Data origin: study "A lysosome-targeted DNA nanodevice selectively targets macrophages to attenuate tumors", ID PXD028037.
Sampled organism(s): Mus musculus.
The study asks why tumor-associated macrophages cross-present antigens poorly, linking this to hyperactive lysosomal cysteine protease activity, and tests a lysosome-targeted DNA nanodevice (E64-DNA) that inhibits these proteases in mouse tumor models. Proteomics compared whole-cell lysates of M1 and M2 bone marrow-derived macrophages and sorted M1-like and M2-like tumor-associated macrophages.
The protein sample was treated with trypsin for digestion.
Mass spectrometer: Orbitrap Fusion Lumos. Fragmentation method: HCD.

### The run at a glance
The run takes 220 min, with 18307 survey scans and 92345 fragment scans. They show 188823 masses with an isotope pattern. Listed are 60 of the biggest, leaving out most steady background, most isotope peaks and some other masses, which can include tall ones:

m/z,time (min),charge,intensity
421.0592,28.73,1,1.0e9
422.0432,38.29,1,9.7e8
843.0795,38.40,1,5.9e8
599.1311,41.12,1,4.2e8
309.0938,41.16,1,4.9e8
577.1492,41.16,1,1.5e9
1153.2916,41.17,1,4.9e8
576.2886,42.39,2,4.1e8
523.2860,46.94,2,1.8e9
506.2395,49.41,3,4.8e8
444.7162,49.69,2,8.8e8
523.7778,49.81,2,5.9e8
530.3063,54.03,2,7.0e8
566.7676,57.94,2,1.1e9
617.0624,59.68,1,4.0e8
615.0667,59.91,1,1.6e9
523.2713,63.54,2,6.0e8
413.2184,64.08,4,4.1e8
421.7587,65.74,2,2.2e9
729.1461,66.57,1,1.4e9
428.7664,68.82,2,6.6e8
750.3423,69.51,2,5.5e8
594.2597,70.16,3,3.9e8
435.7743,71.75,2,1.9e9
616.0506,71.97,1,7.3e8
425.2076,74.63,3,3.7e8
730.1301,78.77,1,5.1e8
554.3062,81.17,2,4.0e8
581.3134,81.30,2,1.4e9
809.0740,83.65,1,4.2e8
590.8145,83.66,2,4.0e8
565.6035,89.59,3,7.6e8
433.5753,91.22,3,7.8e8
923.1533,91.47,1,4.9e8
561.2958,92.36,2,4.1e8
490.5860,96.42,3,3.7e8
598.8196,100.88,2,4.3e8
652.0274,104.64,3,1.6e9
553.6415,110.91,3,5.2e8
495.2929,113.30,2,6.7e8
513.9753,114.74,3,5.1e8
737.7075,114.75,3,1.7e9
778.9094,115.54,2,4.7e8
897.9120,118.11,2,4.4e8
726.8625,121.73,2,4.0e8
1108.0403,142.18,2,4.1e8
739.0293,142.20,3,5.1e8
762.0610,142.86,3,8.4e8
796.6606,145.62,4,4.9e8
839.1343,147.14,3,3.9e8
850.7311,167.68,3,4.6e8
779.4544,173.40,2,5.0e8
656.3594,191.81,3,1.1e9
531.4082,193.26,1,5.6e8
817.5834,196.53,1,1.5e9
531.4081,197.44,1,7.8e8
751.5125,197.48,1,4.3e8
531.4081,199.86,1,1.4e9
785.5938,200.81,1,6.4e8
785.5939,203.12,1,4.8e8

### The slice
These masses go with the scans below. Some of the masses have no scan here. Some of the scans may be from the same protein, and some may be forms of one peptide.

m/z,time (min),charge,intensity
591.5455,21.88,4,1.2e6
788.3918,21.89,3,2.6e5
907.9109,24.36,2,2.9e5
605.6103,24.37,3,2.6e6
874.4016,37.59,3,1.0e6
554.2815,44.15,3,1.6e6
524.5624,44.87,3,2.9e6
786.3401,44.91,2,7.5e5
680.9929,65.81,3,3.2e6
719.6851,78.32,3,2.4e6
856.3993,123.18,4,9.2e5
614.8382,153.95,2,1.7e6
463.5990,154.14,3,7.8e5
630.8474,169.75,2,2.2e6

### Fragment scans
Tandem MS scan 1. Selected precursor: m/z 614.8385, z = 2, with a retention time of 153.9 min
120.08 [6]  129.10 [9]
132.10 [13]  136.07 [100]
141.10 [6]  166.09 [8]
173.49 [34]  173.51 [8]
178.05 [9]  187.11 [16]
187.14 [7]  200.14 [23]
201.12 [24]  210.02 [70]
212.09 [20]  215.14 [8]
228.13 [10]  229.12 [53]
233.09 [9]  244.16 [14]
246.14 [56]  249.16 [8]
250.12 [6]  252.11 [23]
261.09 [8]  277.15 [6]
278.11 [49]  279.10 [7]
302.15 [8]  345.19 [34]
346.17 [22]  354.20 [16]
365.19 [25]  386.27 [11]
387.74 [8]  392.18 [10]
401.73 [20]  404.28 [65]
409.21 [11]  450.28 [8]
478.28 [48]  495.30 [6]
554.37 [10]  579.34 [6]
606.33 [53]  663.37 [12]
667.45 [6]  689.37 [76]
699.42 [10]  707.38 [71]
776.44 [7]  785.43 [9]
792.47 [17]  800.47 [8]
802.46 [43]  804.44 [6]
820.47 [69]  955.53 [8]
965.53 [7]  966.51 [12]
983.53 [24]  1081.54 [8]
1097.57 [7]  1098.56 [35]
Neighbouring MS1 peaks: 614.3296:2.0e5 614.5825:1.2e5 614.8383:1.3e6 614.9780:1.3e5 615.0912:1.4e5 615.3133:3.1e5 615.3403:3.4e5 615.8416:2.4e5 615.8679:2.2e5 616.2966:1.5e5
Peak assignments:
y1: 132.10
Imm-Y: 136.07
internal-TL-CO: 187.14
internal-TL: 215.14
y2-H2O: 228.13
y2-NH3: 229.12
y2: 246.14
internal-LY-CO: 249.16
internal-YN-CO: 250.12
b2: 252.11
internal-LY: 277.15
internal-YN: 278.11
b6-H2O^2: 345.19
b6^2: 354.20
b3: 365.19
y3-NH3: 392.18
b7-H2O^2: 401.73
y3: 409.21
a4: 450.28
b4: 478.28
b5: 606.33
b6-H2O: 689.37
b6: 707.38
a7: 792.47
b7-H2O: 802.46
b7: 820.47
a8: 955.53
b8-NH3: 966.51
b8: 983.53
b9: 1097.57
Peptide candidates: {"HNLLQTLYNI": "99%"}

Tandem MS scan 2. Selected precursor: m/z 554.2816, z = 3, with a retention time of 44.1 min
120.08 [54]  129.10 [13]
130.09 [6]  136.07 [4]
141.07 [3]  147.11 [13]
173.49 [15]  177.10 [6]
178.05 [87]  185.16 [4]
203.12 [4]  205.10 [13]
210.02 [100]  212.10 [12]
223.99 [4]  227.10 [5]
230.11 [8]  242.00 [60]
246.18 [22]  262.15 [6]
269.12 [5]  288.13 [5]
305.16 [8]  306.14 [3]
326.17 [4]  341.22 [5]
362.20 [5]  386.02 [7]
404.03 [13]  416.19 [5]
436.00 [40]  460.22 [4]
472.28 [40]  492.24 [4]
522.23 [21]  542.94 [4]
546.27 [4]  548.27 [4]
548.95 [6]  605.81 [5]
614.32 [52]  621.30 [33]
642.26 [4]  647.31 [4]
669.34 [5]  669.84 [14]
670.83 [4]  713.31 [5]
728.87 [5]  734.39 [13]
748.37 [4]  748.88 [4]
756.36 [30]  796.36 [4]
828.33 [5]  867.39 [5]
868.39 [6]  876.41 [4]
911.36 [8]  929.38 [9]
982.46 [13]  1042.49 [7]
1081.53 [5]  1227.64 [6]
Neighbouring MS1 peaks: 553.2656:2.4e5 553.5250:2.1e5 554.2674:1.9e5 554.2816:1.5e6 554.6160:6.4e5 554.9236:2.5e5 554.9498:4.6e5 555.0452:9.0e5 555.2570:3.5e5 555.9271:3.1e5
Peak assignments:
Imm-F: 120.08
y1-H2O: 129.10
y1-NH3: 130.09
y1: 147.11
a2: 177.10
b2: 205.10
y2: 246.18
b3-H2O: 288.13
b3: 306.14
internal-PEV: 326.17
b4-H2O: 416.19
y4: 472.28
p-H2O^3: 548.27
y11-NH3^2: 605.81
y11^2: 614.32
y12-H2O^2: 669.34
y12-NH3^2: 669.84
y13^2: 728.87
y14-H2O^2: 748.37
y14-NH3^2: 748.88
y11: 1227.64
Peptide candidates: {"FGTQPNSVSRDPEVK": "90%"}

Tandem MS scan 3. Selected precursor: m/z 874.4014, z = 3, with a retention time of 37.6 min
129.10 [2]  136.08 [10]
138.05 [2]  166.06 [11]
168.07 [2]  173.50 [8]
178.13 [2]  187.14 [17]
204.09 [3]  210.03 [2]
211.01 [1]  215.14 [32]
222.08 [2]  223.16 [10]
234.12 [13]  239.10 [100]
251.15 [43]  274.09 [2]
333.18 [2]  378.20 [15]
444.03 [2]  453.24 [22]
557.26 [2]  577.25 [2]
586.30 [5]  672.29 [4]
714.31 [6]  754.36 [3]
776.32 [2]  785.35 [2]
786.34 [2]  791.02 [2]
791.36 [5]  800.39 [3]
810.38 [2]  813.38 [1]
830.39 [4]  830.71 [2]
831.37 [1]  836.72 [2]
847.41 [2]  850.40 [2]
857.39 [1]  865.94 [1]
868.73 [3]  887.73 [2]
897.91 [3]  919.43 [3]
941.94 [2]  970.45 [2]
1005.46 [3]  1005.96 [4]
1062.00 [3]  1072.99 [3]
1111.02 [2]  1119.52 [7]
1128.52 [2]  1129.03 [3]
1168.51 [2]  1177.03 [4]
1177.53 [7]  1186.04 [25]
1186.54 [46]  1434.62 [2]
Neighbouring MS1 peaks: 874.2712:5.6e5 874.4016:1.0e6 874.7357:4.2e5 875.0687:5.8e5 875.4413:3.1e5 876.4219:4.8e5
Peak assignments:
Imm-Y: 136.08
a2: 223.16
b2: 251.15
y6: 577.25
internal-PESKDD: 672.29
y7: 714.31
y15^2: 786.34
y22^3: 791.02
y22^3 iso1: 791.36
y8: 813.38
y23^3: 836.72
y16^2: 850.40
p-NH3^3: 868.73
y20^2: 1072.99
y21-H2O^2: 1128.52
y21-H2O^2 iso1: 1129.03
y22-H2O^2: 1177.03
y22-NH3^2: 1177.53
y22^2: 1186.04
y22^2 iso1: 1186.54
y14: 1434.62
Peptide candidates: {"LHPESKDDKHGSYENAVHSGALDD": "90%"}

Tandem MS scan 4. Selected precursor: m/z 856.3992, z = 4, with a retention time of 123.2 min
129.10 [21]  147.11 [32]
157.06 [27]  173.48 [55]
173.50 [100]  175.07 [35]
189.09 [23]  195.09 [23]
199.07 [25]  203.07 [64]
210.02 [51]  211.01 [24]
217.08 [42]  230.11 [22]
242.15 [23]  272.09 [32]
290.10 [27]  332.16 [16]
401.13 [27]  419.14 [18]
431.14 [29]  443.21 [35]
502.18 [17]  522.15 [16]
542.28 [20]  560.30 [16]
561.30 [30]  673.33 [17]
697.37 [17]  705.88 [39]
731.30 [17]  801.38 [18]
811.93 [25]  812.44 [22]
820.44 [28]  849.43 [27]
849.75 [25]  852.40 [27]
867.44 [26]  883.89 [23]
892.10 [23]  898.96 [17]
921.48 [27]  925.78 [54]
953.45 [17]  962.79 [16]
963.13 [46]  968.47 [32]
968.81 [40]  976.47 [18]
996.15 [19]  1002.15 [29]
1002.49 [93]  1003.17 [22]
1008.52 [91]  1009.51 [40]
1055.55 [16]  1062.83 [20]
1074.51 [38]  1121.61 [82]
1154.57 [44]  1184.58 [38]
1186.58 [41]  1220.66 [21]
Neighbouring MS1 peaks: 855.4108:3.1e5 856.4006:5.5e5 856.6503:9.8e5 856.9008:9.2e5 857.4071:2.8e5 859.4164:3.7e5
Peak assignments:
y1-H2O: 129.10
y1: 147.11
a2: 175.07
b2: 203.07
b3-H2O: 272.09
b3: 290.10
internal-SPF: 332.16
b4-H2O: 401.13
b4: 419.14
b5-H2O: 502.18
y10^2: 561.30
b7-H2O: 731.30
y15^2: 811.93
y7: 820.44
y24^3: 892.10
y17^2: 898.96
y8: 921.48
y25^3: 925.78
y26^3: 968.47
y27^3: 1002.15
y27^3 iso1: 1002.49
y9: 1008.52
y10: 1121.61
y11: 1220.66
Peptide candidates: {"SDSETQTENSDREFSSPFSAVISTSEKDTIK": "90%"}

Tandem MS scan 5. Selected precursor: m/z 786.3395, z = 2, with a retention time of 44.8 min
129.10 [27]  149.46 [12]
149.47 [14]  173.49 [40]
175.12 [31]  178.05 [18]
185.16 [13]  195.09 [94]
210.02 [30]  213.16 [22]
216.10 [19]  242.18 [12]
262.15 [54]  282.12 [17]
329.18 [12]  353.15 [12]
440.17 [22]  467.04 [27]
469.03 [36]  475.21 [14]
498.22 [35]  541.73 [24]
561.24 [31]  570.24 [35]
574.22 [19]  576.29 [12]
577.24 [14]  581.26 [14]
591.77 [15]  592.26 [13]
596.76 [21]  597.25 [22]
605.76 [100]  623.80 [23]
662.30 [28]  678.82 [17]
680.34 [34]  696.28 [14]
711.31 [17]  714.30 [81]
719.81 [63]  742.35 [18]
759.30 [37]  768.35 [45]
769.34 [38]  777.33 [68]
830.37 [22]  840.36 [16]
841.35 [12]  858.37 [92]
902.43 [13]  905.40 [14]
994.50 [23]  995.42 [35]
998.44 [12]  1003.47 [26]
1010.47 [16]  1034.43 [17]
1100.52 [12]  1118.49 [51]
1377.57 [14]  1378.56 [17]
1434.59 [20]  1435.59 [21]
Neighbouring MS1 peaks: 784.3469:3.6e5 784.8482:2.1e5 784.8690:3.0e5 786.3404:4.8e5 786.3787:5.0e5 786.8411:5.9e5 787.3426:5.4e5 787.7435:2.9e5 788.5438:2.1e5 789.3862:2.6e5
Relative to scan 3, the neutral mass is about 1049.52 Da lighter. The peaks in common include scan 3's y6, y7 and y14.
Peak assignments:
b2: 195.09
internal-SGA: 216.10
b3: 282.12
internal-SGAL: 329.18
internal-HSGA: 353.15
b9^2: 498.22
b10^2: 541.73
b11-H2O^2: 561.24
b11^2: 570.24
b5: 574.22
y6: 577.24
b12-H2O^2: 596.76
b12-H2O^2 iso1: 597.25
b12^2: 605.76
b13^2: 662.30
y7-H2O: 696.28
y7: 714.30
b14^2: 719.81
b7: 759.30
a8: 830.37
b8-H2O: 840.36
b8: 858.37
b9: 995.42
y10: 998.44
y13: 1377.57
y14: 1434.59
y14 iso1: 1435.59
Peptide candidates: {"HGSYENAVHSGALDD": "99%"}

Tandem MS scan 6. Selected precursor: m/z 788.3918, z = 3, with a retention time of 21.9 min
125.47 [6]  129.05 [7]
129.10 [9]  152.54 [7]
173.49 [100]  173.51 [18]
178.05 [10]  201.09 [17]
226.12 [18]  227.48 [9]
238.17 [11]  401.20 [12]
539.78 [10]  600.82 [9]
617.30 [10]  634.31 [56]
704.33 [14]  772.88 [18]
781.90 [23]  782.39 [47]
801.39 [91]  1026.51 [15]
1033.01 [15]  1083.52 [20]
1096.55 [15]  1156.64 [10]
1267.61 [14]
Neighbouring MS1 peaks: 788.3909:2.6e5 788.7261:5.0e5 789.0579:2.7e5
Peak assignments:
y1-H2O: 129.10
b2: 201.09
internal-PQ: 226.12
y11^2: 401.20
b10-H2O^2: 539.78
y9: 617.30
y16^2: 634.31
y10: 704.33
b15-H2O^2: 772.88
b15^2: 781.90
p-H2O^3: 782.39
y11: 801.39
y13: 1026.51
y14: 1083.52
y16: 1267.61
Peptide candidates: {"EAVGEKKEPQPSGPQPSGGAGGGGGK": "90%"}

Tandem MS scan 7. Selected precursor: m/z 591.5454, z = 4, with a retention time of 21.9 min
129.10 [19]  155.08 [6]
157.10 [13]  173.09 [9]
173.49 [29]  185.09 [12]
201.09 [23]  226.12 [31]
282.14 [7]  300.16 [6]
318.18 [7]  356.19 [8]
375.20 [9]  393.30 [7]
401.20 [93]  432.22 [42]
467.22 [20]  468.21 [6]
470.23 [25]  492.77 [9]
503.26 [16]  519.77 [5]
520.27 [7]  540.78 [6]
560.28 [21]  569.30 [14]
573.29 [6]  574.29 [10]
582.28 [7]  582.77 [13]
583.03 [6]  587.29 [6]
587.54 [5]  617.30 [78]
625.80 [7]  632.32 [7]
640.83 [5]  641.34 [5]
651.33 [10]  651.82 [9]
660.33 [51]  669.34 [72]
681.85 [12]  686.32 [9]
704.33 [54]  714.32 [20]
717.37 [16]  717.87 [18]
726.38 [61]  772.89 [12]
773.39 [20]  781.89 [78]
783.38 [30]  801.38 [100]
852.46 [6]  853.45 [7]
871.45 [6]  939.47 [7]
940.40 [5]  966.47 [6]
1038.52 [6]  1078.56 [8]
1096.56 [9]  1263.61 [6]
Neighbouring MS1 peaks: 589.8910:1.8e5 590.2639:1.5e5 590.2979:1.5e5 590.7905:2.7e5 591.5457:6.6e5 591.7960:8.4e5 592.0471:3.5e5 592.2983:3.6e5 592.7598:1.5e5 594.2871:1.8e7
Same neutral mass as scan 6, in a different charge state and at about the same time. The peaks in common include that scan's b2, b15^2, y9, y10, y11 and y11^2.
Peak assignments:
y1-H2O: 129.10
internal-GP: 155.08
internal-VG: 157.10
a2: 173.09
internal-PS: 185.09
b2: 201.09
internal-PQ: 226.12
b3-H2O: 282.14
b3: 300.16
y4: 318.18
y5: 375.20
y11^2: 401.20
y6: 432.22
internal-PQPSG: 467.22
b5-H2O: 468.21
y7: 503.26
y8: 560.28
p-NH3^4: 587.29
p-NH3^4 iso1: 587.54
y9: 617.30
b12^2: 640.83
b12^2 iso1: 641.34
b13-H2O^2: 660.33
b13^2: 669.34
y10-H2O: 686.32
y10: 704.33
b14^2: 717.87
b15-H2O^2: 772.89
b15-H2O^2 iso1: 773.39
b15^2: 781.89
y11-H2O: 783.38
y11: 801.38
b8-H2O: 853.45
b8: 871.45
b20^2: 966.47
b10-H2O: 1078.56
b10: 1096.56
Peptide candidates: {"EAVGEKKEPQPSGPQPSGGAGGGGGK": "99%"}

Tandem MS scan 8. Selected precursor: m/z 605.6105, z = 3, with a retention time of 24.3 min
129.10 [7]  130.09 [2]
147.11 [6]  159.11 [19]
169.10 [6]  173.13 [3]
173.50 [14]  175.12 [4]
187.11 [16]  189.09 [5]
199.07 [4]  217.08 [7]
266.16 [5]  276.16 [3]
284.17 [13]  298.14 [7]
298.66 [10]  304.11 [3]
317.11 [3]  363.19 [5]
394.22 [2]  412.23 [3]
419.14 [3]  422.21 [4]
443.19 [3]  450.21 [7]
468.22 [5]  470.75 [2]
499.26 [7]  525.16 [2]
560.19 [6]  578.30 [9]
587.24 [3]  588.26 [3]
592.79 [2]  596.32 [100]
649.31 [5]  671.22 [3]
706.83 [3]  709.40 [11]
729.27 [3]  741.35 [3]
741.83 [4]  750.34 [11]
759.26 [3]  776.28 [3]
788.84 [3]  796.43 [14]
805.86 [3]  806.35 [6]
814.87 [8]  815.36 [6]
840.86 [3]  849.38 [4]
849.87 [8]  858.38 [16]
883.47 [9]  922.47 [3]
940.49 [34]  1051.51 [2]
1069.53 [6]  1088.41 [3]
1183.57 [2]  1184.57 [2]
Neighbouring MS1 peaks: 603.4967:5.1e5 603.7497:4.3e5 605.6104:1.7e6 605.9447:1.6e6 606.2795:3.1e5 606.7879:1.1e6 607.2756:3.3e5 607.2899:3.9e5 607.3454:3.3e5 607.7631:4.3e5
Peak assignments:
y1-H2O: 129.10
y1-NH3: 130.09
y1: 147.11
a2: 159.11
b2-H2O: 169.10
b2: 187.11
internal-SE-CO: 189.09
internal-SE-H2O: 199.07
internal-SE: 217.08
y2-H2O: 266.16
y2: 284.17
b3-H2O: 298.14
y5^2: 298.66
internal-SES: 304.11
internal-SDN: 317.11
y3-H2O: 394.22
y3: 412.23
internal-SESD: 419.14
internal-PSQH: 450.21
y9^2: 470.75
y4: 499.26
y5-H2O: 578.30
y5: 596.32
y12^2: 649.31
y13^2: 706.83
y6: 709.40
b7-NH3: 729.27
y14-NH3^2: 741.83
y14^2: 750.34
y7: 796.43
y15-H2O^2: 805.86
y15-NH3^2: 806.35
y15^2: 814.87
y16-H2O^2: 849.38
y16-NH3^2: 849.87
y16^2: 858.38
y8: 883.47
y9-H2O: 922.47
y9: 940.49
y10-H2O: 1051.51
y10: 1069.53
b11-H2O: 1088.41
y11: 1183.57
y11 iso1: 1184.57
Peptide candidates: {"VSESDNNEGSSLPSQHK": "99%"}

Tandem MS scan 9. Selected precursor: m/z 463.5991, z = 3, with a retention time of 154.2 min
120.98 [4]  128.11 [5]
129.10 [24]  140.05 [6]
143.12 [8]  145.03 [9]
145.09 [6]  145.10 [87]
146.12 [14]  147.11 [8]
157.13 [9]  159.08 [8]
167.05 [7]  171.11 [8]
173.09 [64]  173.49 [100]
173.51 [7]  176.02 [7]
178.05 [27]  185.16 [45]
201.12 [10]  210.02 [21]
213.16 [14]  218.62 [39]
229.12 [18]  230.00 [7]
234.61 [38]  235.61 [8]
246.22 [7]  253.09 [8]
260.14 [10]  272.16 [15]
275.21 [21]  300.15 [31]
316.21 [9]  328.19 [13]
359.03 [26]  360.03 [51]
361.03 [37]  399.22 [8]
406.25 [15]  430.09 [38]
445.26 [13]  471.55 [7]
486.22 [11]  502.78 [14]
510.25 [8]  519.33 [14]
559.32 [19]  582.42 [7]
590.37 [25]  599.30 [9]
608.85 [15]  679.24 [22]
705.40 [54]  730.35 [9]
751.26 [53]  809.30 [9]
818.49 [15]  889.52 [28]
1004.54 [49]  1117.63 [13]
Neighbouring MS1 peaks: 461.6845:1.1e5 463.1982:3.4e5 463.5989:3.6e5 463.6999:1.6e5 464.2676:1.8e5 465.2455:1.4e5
Peak assignments:
y1-H2O: 129.10
a2: 145.10
y1: 147.11
b2: 173.09
b3: 272.16
y2: 275.21
internal-LDA: 300.15
internal-VLD: 328.19
y3: 406.25
y8^2: 445.26
y9^2: 502.78
y4: 519.33
y10^2: 559.32
y5: 590.37
y11^2: 608.85
y6: 705.40
y7: 818.49
y8: 889.52
y9: 1004.54
y10: 1117.63
Peptide candidates: {"TAVLDAIDALMKK": "99%"}

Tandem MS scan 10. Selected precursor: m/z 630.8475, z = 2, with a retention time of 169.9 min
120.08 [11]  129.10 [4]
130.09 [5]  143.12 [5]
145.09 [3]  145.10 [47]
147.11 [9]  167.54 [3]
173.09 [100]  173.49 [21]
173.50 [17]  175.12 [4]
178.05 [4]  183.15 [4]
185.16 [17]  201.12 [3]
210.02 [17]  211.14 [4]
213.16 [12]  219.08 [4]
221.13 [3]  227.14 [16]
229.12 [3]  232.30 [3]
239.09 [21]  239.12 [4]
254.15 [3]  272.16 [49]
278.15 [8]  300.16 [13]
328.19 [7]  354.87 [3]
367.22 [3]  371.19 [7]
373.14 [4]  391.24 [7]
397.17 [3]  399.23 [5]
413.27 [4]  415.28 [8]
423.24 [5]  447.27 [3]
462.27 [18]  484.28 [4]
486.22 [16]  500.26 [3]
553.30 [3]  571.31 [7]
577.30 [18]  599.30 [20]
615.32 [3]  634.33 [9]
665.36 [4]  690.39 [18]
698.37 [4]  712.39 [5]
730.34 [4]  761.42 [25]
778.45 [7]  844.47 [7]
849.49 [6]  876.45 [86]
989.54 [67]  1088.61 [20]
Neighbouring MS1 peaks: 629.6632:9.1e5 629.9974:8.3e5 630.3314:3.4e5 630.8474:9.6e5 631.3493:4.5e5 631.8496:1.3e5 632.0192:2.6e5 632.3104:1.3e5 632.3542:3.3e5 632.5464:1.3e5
Against scan 9, the neutral mass is about 128.10 Da lighter. The peaks in common include that scan's b2, b3 and y1. Shifted by that mass: that scan's y3 to 278.15 (y2 here), y4 to 391.24 (y3 here), y5 to 462.27 (y4 here), y6 to 577.30 (y5 here), y7 to 690.39 (y6 here).
Peak assignments:
y1-H2O: 129.10
y1-NH3: 130.09
a2: 145.10
y1: 147.11
b2: 173.09
internal-VL-CO: 185.16
internal-LD-CO: 201.12
internal-VL: 213.16
internal-LD: 229.12
b3-H2O: 254.15
b3: 272.16
y2: 278.15
internal-LDA: 300.16
internal-VLD: 328.19
internal-AIDA: 371.19
y3: 391.24
internal-AVLD: 399.23
y4: 462.27
b6-H2O: 553.30
b6: 571.31
y5: 577.30
y6: 690.39
y7: 761.42
y8: 876.45
y9: 989.54
y10: 1088.61
Peptide candidates: {"TAVLDAIDALMK": "99%"}

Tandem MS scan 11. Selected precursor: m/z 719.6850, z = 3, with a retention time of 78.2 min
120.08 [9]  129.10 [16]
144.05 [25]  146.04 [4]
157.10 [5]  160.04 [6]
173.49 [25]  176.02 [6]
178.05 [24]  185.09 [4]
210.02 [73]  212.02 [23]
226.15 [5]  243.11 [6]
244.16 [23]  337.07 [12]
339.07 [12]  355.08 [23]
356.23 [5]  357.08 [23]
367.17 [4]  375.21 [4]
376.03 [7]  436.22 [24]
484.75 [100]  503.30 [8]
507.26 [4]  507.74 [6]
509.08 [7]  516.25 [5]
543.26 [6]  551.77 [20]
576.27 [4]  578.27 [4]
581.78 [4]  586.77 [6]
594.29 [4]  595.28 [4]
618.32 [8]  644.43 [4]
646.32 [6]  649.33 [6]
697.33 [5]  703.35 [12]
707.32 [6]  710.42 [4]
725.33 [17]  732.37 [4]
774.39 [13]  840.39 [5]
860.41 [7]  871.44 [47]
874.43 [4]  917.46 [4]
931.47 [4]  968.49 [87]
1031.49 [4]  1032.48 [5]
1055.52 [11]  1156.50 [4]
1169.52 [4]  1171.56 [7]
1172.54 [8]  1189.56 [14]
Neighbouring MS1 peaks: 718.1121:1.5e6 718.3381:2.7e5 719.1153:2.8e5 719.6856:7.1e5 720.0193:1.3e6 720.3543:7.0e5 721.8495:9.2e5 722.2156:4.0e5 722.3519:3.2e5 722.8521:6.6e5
Peak assignments:
Imm-F: 120.08
y1-H2O: 129.10
internal-SP-CO: 157.10
internal-SP: 185.09
y2-H2O: 226.15
internal-NQ: 243.11
y2: 244.16
b3: 356.23
y3: 375.21
y9^2: 436.22
y10^2: 484.75
b4: 503.30
internal-PPAGPS: 507.26
b9-NH3^2: 507.74
b9^2: 516.25
b10-NH3^2: 543.26
b10^2: 551.77
b11-NH3^2: 586.77
b11^2: 595.28
b5: 618.32
y6: 646.32
y7: 703.35
b6: 732.37
y8: 774.39
y9: 871.44
y10: 968.49
b9: 1031.49
y11: 1055.52
b11-NH3: 1172.54
b11: 1189.56
Peptide candidates: {"KNLFDNQGNASPPAGPSSMPK": "99%"}

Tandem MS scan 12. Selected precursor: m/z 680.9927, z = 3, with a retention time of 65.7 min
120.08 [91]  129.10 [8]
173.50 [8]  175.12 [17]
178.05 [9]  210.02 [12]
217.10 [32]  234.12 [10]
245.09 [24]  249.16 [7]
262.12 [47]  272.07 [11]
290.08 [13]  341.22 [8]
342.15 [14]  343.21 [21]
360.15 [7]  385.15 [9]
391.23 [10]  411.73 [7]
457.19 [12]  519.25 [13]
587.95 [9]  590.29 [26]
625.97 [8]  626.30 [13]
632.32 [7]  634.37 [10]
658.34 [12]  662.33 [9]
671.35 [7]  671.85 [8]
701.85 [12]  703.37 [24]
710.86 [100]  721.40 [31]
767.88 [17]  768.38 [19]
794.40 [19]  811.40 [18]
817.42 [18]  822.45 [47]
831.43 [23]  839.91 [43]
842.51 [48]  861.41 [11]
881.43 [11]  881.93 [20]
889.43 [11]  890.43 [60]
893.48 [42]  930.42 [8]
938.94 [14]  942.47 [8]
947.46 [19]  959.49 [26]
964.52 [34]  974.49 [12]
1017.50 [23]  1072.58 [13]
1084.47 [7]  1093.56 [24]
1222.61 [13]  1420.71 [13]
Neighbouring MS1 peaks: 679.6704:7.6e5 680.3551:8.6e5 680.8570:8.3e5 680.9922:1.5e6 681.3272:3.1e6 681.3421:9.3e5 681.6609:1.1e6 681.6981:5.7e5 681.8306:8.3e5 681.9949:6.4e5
Peak assignments:
Imm-F: 120.08
y1-H2O: 129.10
a2: 234.12
b2-NH3: 245.09
b2: 262.12
internal-NTGS: 360.15
y3: 391.23
y7^2: 411.73
internal-PTEE: 457.19
y5: 634.37
y12^2: 662.33
y13-H2O^2: 701.85
y13^2: 710.86
y6: 721.40
y14^2: 767.88
y14^2 iso1: 768.38
y15^2: 811.40
y7: 822.45
y16^2: 839.91
y17-H2O^2: 881.43
y17-H2O^2 iso1: 881.93
y17^2: 890.43
y8: 893.48
y18^2: 947.46
y9: 964.52
y10: 1093.56
y11: 1222.61
y13: 1420.71
Peptide candidates: {"FNTGSNPTEEAATSSRPFK": "99%"}

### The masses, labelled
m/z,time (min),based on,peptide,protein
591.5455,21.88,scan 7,EAVGEKKEPQPSGPQPSGGAGGGGGK,Afg3l2
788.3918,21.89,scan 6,EAVGEKKEPQPSGPQPSGGAGGGGGK,Afg3l2
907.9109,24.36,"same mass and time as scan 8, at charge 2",VSESDNNEGSSLPSQHK,Fyb1
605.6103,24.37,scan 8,VSESDNNEGSSLPSQHK,Fyb1
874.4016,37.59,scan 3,LHPESKDDKHGSYENAVHSGALDD,Tcp1
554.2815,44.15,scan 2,FGTQPNSVSRDPEVK,Fyb1
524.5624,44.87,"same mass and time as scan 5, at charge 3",HGSYENAVHSGALDD,Tcp1
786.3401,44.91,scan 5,HGSYENAVHSGALDD,Tcp1
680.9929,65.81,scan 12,FNTGSNPTEEAATSSRPFK,Fyb1
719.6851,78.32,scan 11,KNLFDNQGNASPPAGPSSMPK,Fyb1
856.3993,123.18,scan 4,SDSETQTENSDREFSSPFSAVISTSEKDTIK,Inpp1
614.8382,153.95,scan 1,HNLLQTLYNI,Rangap1
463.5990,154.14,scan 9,TAVLDAIDALMKK,Rangap1
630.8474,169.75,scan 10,TAVLDAIDALMK,Rangap1

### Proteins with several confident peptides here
- Scans 1, 9 and 10: 3 peptides of Ran GTPase-activating protein 1 (Rangap1, P46061). These scans cover residues 490-502 and 580-589 of its 589 residues.
- Scans 2, 8, 11 and 12: 4 peptides of FYN-binding protein 1 (Fyb1, O35601). These scans cover residues 4-22, 36-56, 92-106 and 662-678 of its 819 residues.
- Scans 3 and 5: 2 peptides of T-complex protein 1 subunit alpha (Tcp1, P11983). These scans cover residues 533-556 of its 556 residues.